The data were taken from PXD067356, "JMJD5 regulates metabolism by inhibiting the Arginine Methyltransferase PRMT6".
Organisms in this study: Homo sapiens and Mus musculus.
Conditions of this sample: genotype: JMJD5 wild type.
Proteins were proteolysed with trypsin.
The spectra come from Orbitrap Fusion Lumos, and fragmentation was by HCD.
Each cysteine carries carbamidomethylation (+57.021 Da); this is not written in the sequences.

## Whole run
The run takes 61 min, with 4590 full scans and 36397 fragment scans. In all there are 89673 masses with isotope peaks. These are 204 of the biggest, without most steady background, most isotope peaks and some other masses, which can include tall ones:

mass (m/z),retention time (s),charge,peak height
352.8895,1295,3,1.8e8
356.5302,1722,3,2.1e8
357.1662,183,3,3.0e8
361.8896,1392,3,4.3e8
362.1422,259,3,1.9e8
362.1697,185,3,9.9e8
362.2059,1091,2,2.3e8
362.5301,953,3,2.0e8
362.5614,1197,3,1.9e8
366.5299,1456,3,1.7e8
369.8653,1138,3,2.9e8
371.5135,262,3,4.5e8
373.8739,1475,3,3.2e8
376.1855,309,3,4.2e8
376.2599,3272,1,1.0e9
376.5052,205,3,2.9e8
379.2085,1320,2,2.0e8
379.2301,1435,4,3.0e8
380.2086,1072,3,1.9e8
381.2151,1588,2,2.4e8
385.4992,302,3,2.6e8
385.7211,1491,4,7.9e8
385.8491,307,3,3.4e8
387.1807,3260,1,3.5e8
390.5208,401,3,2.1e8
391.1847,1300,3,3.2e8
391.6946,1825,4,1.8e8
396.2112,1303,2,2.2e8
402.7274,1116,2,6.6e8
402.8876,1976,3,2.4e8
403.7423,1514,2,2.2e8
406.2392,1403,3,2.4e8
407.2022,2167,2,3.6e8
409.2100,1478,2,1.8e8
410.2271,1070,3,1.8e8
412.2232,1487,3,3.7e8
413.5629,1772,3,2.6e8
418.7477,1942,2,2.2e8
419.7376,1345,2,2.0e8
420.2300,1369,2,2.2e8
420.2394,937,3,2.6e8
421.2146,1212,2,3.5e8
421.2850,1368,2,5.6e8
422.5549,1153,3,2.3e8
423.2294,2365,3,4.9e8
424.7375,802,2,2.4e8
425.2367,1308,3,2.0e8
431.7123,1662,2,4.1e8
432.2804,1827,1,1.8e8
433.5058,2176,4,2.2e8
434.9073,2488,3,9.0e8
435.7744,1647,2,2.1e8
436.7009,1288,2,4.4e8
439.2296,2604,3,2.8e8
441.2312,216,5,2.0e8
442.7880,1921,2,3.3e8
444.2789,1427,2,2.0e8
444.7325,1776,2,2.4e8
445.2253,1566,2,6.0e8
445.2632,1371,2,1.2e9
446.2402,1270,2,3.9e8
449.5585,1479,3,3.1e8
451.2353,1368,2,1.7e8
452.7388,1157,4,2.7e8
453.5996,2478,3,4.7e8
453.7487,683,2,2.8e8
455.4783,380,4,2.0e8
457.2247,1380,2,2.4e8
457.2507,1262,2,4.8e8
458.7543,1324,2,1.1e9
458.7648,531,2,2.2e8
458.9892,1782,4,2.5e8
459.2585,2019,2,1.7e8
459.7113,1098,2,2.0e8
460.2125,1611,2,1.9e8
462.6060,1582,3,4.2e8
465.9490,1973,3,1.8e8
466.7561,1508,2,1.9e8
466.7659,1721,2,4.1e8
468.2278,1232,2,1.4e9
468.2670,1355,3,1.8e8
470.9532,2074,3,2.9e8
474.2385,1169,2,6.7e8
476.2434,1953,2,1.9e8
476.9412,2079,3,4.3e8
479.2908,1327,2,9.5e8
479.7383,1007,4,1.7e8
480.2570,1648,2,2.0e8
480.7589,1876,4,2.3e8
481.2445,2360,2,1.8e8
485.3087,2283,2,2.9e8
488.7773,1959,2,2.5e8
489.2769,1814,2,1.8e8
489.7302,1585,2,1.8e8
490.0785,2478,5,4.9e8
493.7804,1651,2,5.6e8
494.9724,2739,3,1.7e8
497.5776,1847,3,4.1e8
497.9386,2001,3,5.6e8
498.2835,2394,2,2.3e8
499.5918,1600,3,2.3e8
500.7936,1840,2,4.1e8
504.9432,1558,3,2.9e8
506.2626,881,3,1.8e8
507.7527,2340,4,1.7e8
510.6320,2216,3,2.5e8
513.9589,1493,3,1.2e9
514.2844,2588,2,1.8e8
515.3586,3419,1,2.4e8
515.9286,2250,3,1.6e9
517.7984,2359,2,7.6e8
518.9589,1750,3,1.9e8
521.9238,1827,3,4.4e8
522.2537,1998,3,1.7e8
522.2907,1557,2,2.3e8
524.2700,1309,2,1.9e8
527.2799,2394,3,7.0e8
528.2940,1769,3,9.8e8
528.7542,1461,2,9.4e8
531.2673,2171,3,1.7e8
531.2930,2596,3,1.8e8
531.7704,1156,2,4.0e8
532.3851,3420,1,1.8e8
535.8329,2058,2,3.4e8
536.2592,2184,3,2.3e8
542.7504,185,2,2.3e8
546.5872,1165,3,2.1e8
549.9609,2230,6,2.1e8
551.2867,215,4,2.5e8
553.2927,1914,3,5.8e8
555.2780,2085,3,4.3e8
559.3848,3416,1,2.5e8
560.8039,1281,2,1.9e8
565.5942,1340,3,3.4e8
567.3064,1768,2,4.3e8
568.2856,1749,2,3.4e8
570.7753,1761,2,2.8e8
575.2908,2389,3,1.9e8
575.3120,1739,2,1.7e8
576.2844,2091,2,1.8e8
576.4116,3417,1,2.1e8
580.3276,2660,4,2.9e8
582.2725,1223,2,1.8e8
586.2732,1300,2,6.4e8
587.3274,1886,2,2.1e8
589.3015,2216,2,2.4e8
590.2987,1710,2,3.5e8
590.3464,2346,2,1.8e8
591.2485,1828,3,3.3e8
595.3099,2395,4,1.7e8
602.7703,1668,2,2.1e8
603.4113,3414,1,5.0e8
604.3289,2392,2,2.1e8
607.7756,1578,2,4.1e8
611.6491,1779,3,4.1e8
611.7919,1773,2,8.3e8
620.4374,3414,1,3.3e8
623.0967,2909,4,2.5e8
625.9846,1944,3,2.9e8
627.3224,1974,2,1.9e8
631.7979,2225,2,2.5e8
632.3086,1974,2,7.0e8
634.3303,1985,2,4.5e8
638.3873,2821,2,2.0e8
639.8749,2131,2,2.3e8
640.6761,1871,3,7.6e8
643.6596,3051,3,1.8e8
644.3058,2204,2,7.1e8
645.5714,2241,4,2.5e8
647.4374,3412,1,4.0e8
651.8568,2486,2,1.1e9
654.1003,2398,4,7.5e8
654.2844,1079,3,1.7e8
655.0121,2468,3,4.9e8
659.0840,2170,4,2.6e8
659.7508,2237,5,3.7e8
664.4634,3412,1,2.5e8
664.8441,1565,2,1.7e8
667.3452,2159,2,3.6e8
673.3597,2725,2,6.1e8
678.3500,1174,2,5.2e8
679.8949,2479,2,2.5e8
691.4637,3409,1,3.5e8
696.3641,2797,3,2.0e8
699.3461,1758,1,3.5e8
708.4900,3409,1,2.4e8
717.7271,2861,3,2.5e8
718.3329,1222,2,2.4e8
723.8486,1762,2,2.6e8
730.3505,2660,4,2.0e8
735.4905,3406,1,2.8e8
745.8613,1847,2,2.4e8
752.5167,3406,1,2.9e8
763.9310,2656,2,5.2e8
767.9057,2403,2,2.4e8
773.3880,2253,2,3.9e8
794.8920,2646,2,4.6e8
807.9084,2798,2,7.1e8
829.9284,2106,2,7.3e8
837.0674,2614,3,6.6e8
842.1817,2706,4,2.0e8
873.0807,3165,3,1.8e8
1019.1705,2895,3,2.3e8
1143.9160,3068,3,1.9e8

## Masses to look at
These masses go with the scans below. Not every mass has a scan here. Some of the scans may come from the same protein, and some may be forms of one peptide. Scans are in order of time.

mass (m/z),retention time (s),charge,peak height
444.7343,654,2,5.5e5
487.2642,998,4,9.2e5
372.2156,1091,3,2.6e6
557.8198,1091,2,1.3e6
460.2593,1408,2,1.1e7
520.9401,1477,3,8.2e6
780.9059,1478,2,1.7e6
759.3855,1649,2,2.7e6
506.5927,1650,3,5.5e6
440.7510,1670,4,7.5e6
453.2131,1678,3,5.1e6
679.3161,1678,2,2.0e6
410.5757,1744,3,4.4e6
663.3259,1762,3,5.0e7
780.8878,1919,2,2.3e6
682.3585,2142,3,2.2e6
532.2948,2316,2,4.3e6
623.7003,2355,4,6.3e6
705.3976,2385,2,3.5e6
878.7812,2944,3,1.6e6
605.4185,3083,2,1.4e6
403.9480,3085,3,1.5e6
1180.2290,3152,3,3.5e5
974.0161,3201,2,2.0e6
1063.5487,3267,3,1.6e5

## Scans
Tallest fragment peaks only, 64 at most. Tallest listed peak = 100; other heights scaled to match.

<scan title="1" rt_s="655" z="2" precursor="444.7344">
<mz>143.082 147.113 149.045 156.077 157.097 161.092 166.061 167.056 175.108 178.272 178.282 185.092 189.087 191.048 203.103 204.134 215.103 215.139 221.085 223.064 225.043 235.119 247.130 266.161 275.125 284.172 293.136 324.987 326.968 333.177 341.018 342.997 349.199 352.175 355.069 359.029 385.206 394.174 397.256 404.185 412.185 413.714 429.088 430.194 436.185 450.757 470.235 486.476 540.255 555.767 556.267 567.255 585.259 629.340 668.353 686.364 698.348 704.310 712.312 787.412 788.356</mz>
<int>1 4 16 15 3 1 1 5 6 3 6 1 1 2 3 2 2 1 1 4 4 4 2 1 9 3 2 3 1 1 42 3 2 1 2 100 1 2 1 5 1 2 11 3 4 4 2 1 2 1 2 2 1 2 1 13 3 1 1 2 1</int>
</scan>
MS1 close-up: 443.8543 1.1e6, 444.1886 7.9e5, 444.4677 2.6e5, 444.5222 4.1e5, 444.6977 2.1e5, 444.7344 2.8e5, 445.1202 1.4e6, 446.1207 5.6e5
Possible peptides:
1. TTGTMIHK: 90%
From: Protein mono-ADP-ribosyltransferase PARP4 (PARP4, Q9UKK3)
Peak labels:
- y1, 147.113
- a2, 175.108
- b2-H2O, 185.092
- b2, 203.103
- y2-H2O, 266.161
- y2, 284.172
- y7-H2O^2+, 385.206
- y3, 397.256
- y5, 629.340
- y6-H2O, 668.353
- y6, 686.364
- y7, 787.412

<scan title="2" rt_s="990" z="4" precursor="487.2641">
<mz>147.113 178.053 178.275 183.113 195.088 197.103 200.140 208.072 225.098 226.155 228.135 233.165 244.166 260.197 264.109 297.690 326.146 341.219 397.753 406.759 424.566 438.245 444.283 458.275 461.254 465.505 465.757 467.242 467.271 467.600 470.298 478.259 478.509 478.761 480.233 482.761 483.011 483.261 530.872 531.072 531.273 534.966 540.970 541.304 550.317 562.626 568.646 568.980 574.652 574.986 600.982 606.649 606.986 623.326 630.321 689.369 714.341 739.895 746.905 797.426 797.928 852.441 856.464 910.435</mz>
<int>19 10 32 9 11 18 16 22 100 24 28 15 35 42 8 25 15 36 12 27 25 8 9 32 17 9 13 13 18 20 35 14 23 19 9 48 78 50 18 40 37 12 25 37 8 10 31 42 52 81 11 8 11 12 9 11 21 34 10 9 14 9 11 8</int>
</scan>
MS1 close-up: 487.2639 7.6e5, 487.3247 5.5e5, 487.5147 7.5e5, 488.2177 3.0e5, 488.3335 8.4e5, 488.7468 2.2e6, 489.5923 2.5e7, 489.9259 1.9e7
Possible peptides:
1. SHTHRLDASENRLGKPK: 90%
From: AF4/FMR2 family member 1 (AFF1, P51825)
Peak labels:
- y1, 147.113
- a2, 197.103
- b2, 225.098
- y2-H2O, 226.155
- y2, 244.166
- b3, 326.146
- y7^2+, 406.759
- y16^4+, 465.505
- y16^4+ iso1, 465.757
- p-H2O^4+, 482.761
- p-NH3^4+, 483.011
- p-NH3^4+ iso1, 483.261
- y14^3+, 540.970
- y10-H2O^2+, 541.304
- y10^2+, 550.317
- y15^3+, 574.652
- y15^3+ iso1, 574.986

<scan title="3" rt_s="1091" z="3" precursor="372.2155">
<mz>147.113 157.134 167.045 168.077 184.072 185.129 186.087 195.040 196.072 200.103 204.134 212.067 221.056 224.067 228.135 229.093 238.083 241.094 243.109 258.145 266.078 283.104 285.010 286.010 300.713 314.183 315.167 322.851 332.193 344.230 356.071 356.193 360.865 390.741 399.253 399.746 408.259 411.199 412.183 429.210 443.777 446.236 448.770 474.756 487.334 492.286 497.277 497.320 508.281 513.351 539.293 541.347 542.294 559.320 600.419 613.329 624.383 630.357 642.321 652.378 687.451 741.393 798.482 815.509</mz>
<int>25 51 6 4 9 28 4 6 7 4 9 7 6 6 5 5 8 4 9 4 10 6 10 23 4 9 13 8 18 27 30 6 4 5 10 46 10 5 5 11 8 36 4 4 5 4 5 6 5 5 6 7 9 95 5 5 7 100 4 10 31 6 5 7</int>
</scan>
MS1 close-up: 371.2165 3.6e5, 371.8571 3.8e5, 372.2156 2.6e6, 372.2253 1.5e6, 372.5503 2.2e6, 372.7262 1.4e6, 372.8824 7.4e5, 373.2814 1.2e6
Possible peptides:
1. NNAQSIRAIK: 99%
From: Guanine nucleotide-binding protein-like 3 (GNL3, Q9BVP2)
Peak labels:
- y1, 147.113
- b2-NH3, 212.067
- b2, 229.093
- b3-NH3, 283.104
- y5^2+, 300.713
- y6^2+, 344.230
- y7-H2O^2+, 399.253
- y7-NH3^2+, 399.746
- y7^2+, 408.259
- y8^2+, 443.777
- y4, 487.334
- y9-NH3^2+, 492.286
- y5, 600.419
- y6, 687.451
- y7-NH3, 798.482
- y7, 815.509

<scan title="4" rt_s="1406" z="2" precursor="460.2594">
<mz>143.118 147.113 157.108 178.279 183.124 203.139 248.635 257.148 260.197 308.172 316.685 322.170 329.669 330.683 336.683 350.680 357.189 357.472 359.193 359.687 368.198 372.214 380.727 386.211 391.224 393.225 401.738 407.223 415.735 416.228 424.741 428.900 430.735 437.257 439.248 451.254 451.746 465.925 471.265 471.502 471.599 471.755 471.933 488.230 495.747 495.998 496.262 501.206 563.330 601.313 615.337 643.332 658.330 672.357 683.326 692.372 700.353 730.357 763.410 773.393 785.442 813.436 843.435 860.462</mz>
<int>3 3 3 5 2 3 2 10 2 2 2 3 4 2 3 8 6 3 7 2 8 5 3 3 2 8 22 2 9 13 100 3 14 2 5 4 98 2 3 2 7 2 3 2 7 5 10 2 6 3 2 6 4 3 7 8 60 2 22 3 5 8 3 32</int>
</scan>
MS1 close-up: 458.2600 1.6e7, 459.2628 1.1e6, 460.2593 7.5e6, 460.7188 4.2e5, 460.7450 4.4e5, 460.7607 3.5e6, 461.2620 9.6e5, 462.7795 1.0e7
Possible peptides: no reliable match

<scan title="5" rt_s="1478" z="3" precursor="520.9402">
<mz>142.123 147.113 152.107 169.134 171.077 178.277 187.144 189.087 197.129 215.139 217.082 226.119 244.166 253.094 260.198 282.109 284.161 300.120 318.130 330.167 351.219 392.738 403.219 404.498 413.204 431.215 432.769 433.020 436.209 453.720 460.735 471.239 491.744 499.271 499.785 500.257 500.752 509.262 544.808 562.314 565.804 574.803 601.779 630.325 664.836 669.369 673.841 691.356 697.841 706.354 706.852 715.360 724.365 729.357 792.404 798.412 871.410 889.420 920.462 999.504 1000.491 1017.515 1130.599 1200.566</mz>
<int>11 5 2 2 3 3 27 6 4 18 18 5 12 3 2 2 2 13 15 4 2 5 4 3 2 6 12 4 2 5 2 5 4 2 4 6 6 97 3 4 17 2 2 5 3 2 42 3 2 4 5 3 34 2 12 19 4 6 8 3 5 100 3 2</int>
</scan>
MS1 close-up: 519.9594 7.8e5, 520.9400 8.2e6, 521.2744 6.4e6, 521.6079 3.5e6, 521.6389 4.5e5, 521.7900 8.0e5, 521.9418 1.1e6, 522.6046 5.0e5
Possible peptides:
1. ITSEIPQTERMQK: 99%
From: SAP domain-containing ribonucleoprotein (SARNP, P82979)
Peak labels:
- y1, 147.113
- int(TS-H2O), 171.077
- a2, 187.144
- int(TS), 189.087
- b2-H2O, 197.129
- b2, 215.139
- int(SE), 217.082
- int(PQ), 226.119
- b3-H2O, 284.161
- int(TSE-H2O), 300.120
- int(TSE), 318.130
- int(SEI), 330.167
- a4, 403.219
- b4-H2O, 413.204
- b4, 431.215
- y7^2+, 460.735
- y8-H2O^2+, 500.257
- y8-NH3^2+, 500.752
- y8^2+, 509.262
- y4, 562.314
- y9^2+, 565.804
- y10^2+, 630.325
- y11-H2O^2+, 664.836
- y11^2+, 673.841
- y5, 691.356
- y12-H2O^2+, 715.360
- y12^2+, 724.365
- y6, 792.404
- y7, 920.462
- b9, 999.504
- y8-NH3, 1000.491
- y8, 1017.515
- y9, 1130.599

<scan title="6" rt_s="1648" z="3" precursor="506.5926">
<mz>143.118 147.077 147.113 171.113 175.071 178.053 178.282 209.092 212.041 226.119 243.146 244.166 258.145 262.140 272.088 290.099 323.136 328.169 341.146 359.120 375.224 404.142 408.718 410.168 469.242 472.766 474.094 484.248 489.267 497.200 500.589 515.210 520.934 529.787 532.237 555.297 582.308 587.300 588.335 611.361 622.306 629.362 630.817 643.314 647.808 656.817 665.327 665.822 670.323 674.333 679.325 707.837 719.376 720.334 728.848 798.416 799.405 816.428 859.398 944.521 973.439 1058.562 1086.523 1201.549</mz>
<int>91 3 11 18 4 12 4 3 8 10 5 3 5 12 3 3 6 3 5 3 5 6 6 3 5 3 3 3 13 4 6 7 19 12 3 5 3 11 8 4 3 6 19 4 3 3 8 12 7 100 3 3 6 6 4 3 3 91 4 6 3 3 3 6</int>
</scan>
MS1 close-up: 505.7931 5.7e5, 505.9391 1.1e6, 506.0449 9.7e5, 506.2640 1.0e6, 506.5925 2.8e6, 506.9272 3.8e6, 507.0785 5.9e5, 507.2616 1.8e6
Possible peptides:
1. GLSSDNKPMVNLDK: 99%
From: SAP domain-containing ribonucleoprotein (SARNP, P82979)
Peak labels:
- a2, 143.118
- int(SS-CO), 147.077
- y1, 147.113
- b2, 171.113
- int(SS), 175.071
- int(NK), 243.146
- b3, 258.145
- y2, 262.140
- int(SSD-H2O), 272.088
- int(SSD), 290.099
- int(PMV), 328.169
- y3, 375.224
- int(SSDN), 404.142
- y7^2+, 408.718
- y8^2+, 472.766
- y4, 489.267
- p-H2O^3+, 500.589
- y9^2+, 529.787
- int(PMVNL), 555.297
- y10^2+, 587.300
- y5, 588.335
- y11-NH3^2+, 622.306
- y11^2+, 630.817
- y12-H2O^2+, 665.327
- y12-NH3^2+, 665.822
- int(PMVNLD), 670.323
- y12^2+, 674.333
- y6, 719.376
- y7-H2O, 798.416
- y7, 816.428
- y8, 944.521
- y9, 1058.562

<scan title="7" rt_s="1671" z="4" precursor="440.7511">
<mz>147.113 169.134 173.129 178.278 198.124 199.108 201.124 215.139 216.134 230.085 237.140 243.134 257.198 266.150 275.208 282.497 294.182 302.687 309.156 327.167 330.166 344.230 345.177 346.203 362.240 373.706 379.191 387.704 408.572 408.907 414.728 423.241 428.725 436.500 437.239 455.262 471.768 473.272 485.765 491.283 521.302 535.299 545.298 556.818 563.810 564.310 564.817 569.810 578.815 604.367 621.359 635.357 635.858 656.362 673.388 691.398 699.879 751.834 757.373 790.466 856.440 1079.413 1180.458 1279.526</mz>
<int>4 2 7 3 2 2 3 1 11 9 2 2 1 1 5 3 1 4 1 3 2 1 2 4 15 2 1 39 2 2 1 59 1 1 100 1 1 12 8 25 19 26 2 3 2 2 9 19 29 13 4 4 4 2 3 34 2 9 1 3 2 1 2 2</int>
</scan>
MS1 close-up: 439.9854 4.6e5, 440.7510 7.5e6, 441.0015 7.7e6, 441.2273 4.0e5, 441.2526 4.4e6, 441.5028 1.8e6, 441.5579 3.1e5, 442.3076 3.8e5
Possible peptides:
1. RAERFNVPVSLESKK: 99%
From: SAP domain-containing ribonucleoprotein (SARNP, P82979)
Peak labels:
- y1, 147.113
- int(SL-CO), 173.129
- int(SK-H2O), 198.124
- int(SL), 201.124
- int(LE-CO), 215.139
- int(SK), 216.134
- y4-H2O^2+, 237.140
- int(LE), 243.134
- y2-H2O, 257.198
- y2, 275.208
- y5^2+, 302.687
- int(ESK-H2O), 327.167
- int(SLE), 330.166
- y3-H2O, 344.230
- int(ESK), 345.177
- y6^2+, 346.203
- y3, 362.240
- b6-NH3^2+, 379.191
- b6^2+, 387.704
- b7-NH3^2+, 428.725
- p-NH3^4+, 436.500
- b7^2+, 437.239
- y4-H2O, 473.272
- b8^2+, 485.765
- y4, 491.283
- b9^2+, 535.299
- b10-H2O^2+, 569.810
- b10^2+, 578.815
- y5, 604.367
- b11^2+, 635.357
- b11^2+ iso1, 635.858
- y6-H2O, 673.388
- y6, 691.398
- b12^2+, 699.879
- b6-NH3, 757.373
- y7, 790.466
- b7-NH3, 856.440

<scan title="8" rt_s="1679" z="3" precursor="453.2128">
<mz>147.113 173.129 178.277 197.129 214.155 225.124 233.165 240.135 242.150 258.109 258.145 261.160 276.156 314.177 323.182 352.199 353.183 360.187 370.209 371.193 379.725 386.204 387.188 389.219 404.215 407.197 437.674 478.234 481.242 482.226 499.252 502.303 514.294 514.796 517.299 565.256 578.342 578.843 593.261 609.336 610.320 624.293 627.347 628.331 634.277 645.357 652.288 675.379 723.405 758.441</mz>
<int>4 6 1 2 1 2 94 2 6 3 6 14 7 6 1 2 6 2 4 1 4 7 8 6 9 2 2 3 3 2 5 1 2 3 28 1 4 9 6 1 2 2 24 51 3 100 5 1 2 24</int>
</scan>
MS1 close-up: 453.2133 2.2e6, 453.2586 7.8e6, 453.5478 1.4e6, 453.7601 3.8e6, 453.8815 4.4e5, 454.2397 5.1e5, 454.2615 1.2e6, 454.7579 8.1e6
Possible peptides:
1. YRGMGSLDAMEK: 90%
From: Inosine-5'-monophosphate dehydrogenase 1 (IMPDH1, P20839)
Peak labels:
- y1, 147.113
- y2-H2O, 258.145
- y2, 276.156
- y3, 407.197
- y4, 478.234
- b5, 565.256
- y5, 593.261
- a6, 624.293
- b6-H2O, 634.277
- b6, 652.288

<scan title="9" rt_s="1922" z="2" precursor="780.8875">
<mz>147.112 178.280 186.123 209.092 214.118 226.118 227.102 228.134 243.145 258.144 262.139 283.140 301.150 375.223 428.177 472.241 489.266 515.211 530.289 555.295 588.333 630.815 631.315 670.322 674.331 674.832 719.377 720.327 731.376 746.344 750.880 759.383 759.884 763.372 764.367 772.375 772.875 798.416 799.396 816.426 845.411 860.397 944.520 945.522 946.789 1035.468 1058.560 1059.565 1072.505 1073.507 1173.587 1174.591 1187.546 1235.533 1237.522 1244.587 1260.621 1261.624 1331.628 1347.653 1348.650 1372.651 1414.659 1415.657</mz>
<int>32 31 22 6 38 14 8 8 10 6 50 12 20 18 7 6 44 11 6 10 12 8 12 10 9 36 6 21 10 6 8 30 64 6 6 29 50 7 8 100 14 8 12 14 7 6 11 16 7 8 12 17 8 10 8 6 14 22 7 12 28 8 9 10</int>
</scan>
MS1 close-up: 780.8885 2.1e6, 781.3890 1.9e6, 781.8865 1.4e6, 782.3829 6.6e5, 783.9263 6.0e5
Compared with scan 6, this peptide measures about 43.00 Da heavier. The peaks in common include that scan's y4, y5, y6, y7, y8, y9, y11^2+ and y12^2+. Moved by the same mass: scan 6's b2 to 214.118, b3 to 301.150.
Possible peptides:
1. (+43.01)-GLSSDNKPMVNLDK: 85%
From: SAP domain-containing ribonucleoprotein (SARNP, P82979)
Peak labels:
- y1, 147.112
- a2, 186.123
- b2, 214.118
- int(NL), 228.134
- int(NK), 243.145
- y2, 262.139
- b3-H2O, 283.140
- b3, 301.150
- y3, 375.223
- y4-NH3, 472.241
- y4, 489.266
- int(PMVNL), 555.295
- y5, 588.333
- y11^2+, 630.815
- int(PMVNLD), 670.322
- y12^2+, 674.331
- y6, 719.377
- p-NH3^2+, 772.375
- p-NH3^2+ iso1, 772.875
- y7-H2O, 798.416
- y7-NH3, 799.396
- y7, 816.426
- y8, 944.520
- y8 iso1, 945.522
- y9, 1058.560
- b10, 1072.505
- b10 iso1, 1073.507
- y10, 1173.587
- y10 iso1, 1174.591
- y11, 1260.621
- y12, 1347.653
- b13, 1414.659
- b13 iso1, 1415.657

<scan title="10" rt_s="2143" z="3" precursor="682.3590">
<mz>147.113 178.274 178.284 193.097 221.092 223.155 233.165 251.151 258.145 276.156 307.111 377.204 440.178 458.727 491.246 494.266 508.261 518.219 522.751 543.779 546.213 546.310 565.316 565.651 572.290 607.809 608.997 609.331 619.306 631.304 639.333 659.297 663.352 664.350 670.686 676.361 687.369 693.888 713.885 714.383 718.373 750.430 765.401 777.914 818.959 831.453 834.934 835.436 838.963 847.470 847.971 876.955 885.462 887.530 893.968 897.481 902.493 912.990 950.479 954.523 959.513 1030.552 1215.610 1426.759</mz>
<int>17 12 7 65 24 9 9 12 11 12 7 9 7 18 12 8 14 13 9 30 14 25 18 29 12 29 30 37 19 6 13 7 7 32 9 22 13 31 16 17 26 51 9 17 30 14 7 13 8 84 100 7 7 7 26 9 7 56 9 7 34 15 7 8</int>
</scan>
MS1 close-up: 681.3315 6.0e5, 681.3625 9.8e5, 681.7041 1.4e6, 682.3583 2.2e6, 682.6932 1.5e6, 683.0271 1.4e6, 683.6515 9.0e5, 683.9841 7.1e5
Possible peptides:
1. GYMGHLTRVAGALVQNTEK: 99%
From: Serine/threonine-protein phosphatase 6 regulatory subunit 1 (PPP6R1, Q9UPN7)
Peak labels:
- y1, 147.113
- a2, 193.097
- b2, 221.092
- int(HL-CO), 223.155
- int(HL), 251.151
- y2-H2O, 258.145
- y2, 276.156
- y3, 377.204
- b8^2+, 458.727
- y4, 491.246
- b9^2+, 508.261
- a5, 518.219
- b10^2+, 543.779
- b5, 546.213
- y11^2+, 565.316
- b11^2+, 572.290
- b12^2+, 607.809
- y17^3+, 608.997
- y17^3+ iso1, 609.331
- y5, 619.306
- a6, 631.304
- b6, 659.297
- y18^3+, 663.352
- b13^2+, 664.350
- p-H2O^3+, 676.361
- y13^2+, 693.888
- b14^2+, 713.885
- b14^2+ iso1, 714.383
- y6, 718.373
- y14^2+, 750.430
- b15^2+, 777.914
- y15^2+, 818.959
- y7, 831.453
- b16^2+, 834.934
- b16^2+ iso1, 835.436
- y16-NH3^2+, 838.963
- y16^2+, 847.470
- y16^2+ iso1, 847.971
- b17^2+, 885.462
- y8, 902.493
- y17^2+, 912.990
- y9, 959.513
- y10, 1030.552
- b14, 1426.759

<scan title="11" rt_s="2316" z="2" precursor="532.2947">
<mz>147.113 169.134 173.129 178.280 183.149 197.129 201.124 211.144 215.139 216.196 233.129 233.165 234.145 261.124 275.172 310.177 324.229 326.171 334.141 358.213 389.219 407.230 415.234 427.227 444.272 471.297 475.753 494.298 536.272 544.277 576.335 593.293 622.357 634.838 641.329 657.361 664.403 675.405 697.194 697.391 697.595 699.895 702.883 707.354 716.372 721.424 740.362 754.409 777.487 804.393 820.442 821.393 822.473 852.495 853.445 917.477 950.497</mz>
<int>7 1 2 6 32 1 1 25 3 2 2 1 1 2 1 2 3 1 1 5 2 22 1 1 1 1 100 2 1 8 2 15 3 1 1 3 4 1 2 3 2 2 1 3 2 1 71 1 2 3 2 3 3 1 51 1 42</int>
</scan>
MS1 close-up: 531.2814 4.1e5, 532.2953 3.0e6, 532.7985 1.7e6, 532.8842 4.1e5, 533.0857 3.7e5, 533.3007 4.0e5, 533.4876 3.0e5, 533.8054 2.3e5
Possible peptides:
1. IPLFGEPYK: 99%
From: AF4/FMR2 family member 1 (AFF1, P51825)
Peak labels:
- y1, 147.113
- a2, 183.149
- b2, 211.144
- int(PY-CO), 233.129
- int(PY), 261.124
- y2, 310.177
- b3, 324.229
- int(FGE), 334.141
- int(PLF), 358.213
- y3-H2O, 389.219
- y3, 407.230
- int(PLFG), 415.234
- y7^2+, 427.227
- b4, 471.297
- y8^2+, 475.753
- y4, 536.272
- int(PLFGE), 544.277
- y5, 593.293
- int(PLFGEP), 641.329
- b6, 657.361
- y6, 740.362
- b7, 754.409
- y7, 853.445
- b8, 917.477
- y8, 950.497

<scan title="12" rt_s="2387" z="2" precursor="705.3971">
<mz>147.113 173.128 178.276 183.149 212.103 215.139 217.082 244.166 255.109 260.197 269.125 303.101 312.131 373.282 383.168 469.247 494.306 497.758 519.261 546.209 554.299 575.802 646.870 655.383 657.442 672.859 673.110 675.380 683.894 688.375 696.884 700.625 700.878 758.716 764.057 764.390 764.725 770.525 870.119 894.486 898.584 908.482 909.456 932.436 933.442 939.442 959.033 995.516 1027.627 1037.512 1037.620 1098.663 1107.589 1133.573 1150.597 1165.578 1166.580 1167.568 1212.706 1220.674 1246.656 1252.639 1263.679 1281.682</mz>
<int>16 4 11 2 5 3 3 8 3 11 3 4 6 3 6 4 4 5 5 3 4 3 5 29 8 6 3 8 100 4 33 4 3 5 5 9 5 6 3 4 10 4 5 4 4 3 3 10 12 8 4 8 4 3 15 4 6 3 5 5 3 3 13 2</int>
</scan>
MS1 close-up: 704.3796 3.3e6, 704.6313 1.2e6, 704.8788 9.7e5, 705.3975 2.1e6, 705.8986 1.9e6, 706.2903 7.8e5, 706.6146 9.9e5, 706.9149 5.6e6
Possible peptides:
1. (+43.01)-GPNAEQLRQLLK: 90%
From: Serine/threonine-protein phosphatase 6 regulatory subunit 1 (PPP6R1, Q9UPN7)
Peak labels:
- y1, 147.113
- int(PN), 212.103
- y2, 260.197
- b3, 312.131
- y3, 373.282
- b4, 383.168
- b9^2+, 519.261
- b10^2+, 575.802
- y11-NH3^2+, 646.870
- y11^2+, 655.383
- y5, 657.442
- p-NH3^2+, 696.884
- y6, 770.525
- y7, 898.584
- b8, 909.456
- y8, 1027.627
- b9, 1037.512
- y9, 1098.663
- b10-NH3, 1133.573
- b10, 1150.597
- y10, 1212.706
- b11-NH3, 1246.656
- b11, 1263.679

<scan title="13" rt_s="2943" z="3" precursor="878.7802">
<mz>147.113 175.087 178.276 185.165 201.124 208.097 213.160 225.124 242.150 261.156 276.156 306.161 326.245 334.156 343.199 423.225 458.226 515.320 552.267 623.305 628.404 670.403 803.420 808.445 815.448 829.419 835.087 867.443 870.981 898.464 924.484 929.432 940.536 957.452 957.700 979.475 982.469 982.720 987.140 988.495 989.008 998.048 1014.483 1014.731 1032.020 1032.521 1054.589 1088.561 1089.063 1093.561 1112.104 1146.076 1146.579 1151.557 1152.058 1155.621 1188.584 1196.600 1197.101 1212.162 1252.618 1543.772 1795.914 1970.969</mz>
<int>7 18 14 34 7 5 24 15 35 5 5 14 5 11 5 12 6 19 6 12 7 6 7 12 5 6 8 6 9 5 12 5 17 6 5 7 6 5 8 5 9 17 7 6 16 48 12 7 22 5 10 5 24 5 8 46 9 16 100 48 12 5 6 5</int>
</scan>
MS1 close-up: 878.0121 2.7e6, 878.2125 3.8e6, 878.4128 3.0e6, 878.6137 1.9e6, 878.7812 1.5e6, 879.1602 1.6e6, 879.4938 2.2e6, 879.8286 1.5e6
Possible peptides:
1. LQTDISELENRELLEQVAEFEK picked at isotope +1: 60%
2. LQTDISELEN(+0.98)RELLEQVAEFEK: 20%
From: Leucine zipper transcription factor-like protein 1 (LZTFL1, Q9NQ48), if the peptide is right
Peak labels (best match):
- y1, 147.113
- b2-NH3, 225.124
- b2, 242.150
- y2, 276.156
- b3, 343.199
- y3, 423.225
- b4, 458.226
- y4, 552.267
- y5, 623.305
- y14^2+, 867.443
- y8, 979.475
- y17^2+, 1032.020
- y17^2+ iso1, 1032.521
- y18^2+, 1088.561
- y18^2+ iso1, 1089.063
- y19^2+, 1146.076
- y19^2+ iso1, 1146.579
- y20^2+, 1196.600
- y20^2+ iso1, 1197.101

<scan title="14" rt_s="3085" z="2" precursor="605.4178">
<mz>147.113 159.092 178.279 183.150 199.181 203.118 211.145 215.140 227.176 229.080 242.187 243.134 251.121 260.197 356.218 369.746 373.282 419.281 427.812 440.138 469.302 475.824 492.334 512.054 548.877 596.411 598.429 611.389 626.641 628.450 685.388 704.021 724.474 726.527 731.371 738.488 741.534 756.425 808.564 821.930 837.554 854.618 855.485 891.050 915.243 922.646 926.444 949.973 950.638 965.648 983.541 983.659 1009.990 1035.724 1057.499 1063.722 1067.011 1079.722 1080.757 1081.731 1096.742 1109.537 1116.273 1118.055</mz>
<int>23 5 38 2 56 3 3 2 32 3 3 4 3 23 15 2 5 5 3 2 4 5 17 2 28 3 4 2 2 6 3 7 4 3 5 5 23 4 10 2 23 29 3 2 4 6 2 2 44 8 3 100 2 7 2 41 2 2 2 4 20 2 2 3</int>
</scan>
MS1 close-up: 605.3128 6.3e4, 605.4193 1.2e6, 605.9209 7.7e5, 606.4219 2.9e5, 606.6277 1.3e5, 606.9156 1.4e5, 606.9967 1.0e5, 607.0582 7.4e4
Possible peptides:
1. ILEIIRVILK: 99%
From: Cyclin-C (CCNC, P24863)
Peak labels:
- y1, 147.113
- a2, 199.181
- int(LE-CO), 215.140
- b2, 227.176
- y2-H2O, 242.187
- int(LE), 243.134
- y2, 260.197
- b3, 356.218
- b6^2+, 369.746
- y3, 373.282
- b7^2+, 419.281
- y7^2+, 427.812
- b4, 469.302
- b8^2+, 475.824
- y8^2+, 492.334
- y9^2+, 548.877
- p-H2O^2+, 596.411
- y5, 628.450
- b6, 738.488
- y6, 741.534
- b7, 837.554
- y7, 854.618
- a8, 922.646
- b8, 950.638
- y8-H2O, 965.648
- y8, 983.659
- a9, 1035.724
- b9, 1063.722
- y9-NH3, 1079.722
- y9, 1096.742

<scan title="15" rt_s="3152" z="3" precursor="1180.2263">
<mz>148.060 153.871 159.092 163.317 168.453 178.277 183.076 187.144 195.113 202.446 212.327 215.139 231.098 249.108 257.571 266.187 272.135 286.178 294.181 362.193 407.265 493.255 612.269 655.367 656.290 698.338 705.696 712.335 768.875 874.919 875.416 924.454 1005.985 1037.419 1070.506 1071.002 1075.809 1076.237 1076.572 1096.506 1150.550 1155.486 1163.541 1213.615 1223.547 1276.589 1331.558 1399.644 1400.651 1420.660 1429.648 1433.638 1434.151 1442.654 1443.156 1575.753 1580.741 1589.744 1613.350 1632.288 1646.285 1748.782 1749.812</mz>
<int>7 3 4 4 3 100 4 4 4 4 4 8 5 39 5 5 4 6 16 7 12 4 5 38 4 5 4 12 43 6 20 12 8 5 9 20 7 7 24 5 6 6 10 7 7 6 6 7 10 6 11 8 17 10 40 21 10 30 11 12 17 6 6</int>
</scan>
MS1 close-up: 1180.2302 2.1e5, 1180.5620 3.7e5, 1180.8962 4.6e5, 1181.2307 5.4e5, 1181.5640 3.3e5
Possible peptides:
1. ERTWRSEYDSLLPDVYEWPESASSPPVITE: 90%
From: NAD-dependent malic enzyme, mitochondrial (ME2, P23368)
Peak labels:
- y1, 148.060
- imm. W, 159.092
- y2-H2O, 231.098
- y2, 249.108
- int(PPV), 294.181
- y3, 362.193
- int(PPVI), 407.265
- b9^2+, 612.269
- y6, 655.367
- b11^2+, 712.335
- b12^2+, 768.875
- b14^2+, 874.919
- b15^2+, 924.454
- b16^2+, 1005.985
- b17^2+, 1070.506
- b17^2+ iso1, 1071.002
- b18^2+, 1163.541
- b9, 1223.547
- b20^2+, 1276.589
- b24-H2O^2+, 1433.638
- b24-NH3^2+, 1434.151
- b24^2+, 1442.654
- b27-NH3^2+, 1580.741

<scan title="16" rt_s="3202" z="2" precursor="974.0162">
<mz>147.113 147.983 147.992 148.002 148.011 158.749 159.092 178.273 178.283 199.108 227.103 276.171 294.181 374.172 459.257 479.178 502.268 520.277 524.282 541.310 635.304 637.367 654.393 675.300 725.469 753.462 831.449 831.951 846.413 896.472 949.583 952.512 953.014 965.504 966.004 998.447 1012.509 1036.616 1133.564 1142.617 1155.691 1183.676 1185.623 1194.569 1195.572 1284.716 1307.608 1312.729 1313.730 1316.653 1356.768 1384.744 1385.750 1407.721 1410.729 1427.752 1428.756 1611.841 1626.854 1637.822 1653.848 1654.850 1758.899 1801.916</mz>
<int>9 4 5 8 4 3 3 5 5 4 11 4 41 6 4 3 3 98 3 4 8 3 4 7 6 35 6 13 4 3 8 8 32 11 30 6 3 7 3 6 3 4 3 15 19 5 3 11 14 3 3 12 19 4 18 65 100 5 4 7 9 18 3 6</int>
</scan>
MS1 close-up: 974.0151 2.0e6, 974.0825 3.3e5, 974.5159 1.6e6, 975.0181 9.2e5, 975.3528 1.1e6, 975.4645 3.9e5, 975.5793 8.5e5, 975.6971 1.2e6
Possible peptides:
1. (+43.01)-LEVRLVPVSFEDPEFK: 80%
From: Isoform ATE1-2 of Arginyl-tRNA--protein transferase 1 (ATE1, O95260-2), if the peptide is right
Peak labels:
- y1, 147.113
- int(PE-CO), 199.108
- int(PE), 227.103
- y2-H2O, 276.171
- y2, 294.181
- int(PEF), 374.172
- int(SFED), 479.178
- y4-H2O, 502.268
- y4, 520.277
- b4-NH3, 524.282
- b4, 541.310
- y5, 635.304
- b5-NH3, 637.367
- b5, 654.393
- int(PVSFED), 675.300
- a6, 725.469
- b6, 753.462
- y14^2+, 831.449
- b8, 949.583
- p-NH3^2+, 965.504
- y8, 998.447
- b9, 1036.616
- a10, 1155.691
- b10, 1183.676
- y10, 1194.569
- y10 iso1, 1195.572
- b11, 1312.729
- b11 iso1, 1313.730
- b12-NH3, 1410.729
- b12, 1427.752
- b12 iso1, 1428.756
- b14, 1653.848
- b14 iso1, 1654.850

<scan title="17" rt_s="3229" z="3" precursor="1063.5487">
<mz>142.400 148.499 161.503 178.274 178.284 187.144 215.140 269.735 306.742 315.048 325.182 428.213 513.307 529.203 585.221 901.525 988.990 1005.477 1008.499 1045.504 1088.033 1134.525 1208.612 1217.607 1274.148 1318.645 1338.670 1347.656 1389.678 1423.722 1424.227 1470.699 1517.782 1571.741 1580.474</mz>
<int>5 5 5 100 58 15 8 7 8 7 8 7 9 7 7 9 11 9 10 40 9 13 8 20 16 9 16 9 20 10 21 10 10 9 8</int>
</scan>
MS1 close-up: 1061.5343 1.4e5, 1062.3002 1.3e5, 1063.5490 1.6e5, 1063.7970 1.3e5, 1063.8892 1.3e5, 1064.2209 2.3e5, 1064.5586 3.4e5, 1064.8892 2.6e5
Possible peptides:
1. TLQGLEIELQSQLSMKAALEDTLAETEAR: 90%
From: Keratin, type I cytoskeletal 19 (KRT19, P08727) (or a close relative)
Peak labels:
- a2, 187.144
- b2, 215.140
- b3-H2O, 325.182
- int(QGLE), 428.213
- b5, 513.307
- y18^2+, 988.990
- y9, 1005.477
- y20-NH3^2+, 1088.033
- y10, 1134.525
- y22-H2O^2+, 1208.612
- y22^2+, 1217.607
- y23^2+, 1274.148
- y12, 1318.645
- y24^2+, 1338.670
- y13, 1389.678
- y26^2+, 1423.722
- y26^2+ iso1, 1424.227
- y14, 1517.782

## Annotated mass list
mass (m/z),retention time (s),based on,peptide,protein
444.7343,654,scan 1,TTGTMIHK,PARP4
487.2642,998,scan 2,SHTHRLDASENRLGKPK,AFF1
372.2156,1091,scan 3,NNAQSIRAIK,GNL3
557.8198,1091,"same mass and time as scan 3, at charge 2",NNAQSIRAIK,GNL3
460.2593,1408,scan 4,unassigned,-
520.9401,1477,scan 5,ITSEIPQTERMQK,SARNP
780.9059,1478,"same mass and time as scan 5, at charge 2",ITSEIPQTERMQK,SARNP
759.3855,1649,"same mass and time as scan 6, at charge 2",GLSSDNKPMVNLDK,SARNP
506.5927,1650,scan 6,GLSSDNKPMVNLDK,SARNP
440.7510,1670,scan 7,RAERFNVPVSLESKK,SARNP
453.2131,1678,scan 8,YRGMGSLDAMEK,IMPDH1
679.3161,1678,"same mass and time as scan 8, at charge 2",YRGMGSLDAMEK,IMPDH1
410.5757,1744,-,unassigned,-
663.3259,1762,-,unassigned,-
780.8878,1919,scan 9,(+43.01)-GLSSDNKPMVNLDK,SARNP
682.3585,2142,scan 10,GYMGHLTRVAGALVQNTEK,PPP6R1
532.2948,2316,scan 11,IPLFGEPYK,AFF1
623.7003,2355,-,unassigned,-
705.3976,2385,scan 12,(+43.01)-GPNAEQLRQLLK,PPP6R1
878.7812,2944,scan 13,LQTDISELENRELLEQVAEFEK picked at isotope +1 (uncertain),"LZTFL1, if the peptide is right"
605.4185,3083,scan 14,ILEIIRVILK,CCNC
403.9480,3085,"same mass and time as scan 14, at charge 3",ILEIIRVILK,CCNC
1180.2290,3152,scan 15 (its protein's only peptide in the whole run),ERTWRSEYDSLLPDVYEWPESASSPPVITE,ME2 (rests on one peptide)
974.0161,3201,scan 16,(+43.01)-LEVRLVPVSFEDPEFK (uncertain),"ATE1, if the peptide is right"
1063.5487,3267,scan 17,TLQGLEIELQSQLSMKAALEDTLAETEAR,KRT19 (or a close relative)

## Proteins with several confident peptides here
- Scans 2 and 11: 2 peptides of AF4/FMR2 family member 1 (AFF1, P51825). These scans cover residues 38-46 and 75-91 of its 1210 residues.
- Scans 5, 6, 7 and 9: 3 peptides of SAP domain-containing ribonucleoprotein (SARNP, P82979). These scans cover residues 93-120 and 136-149 of its 210 residues.
- Scans 10 and 12: 2 peptides of Serine/threonine-protein phosphatase 6 regulatory subunit 1 (PPP6R1, Q9UPN7). These scans cover residues 462-492 of its 881 residues.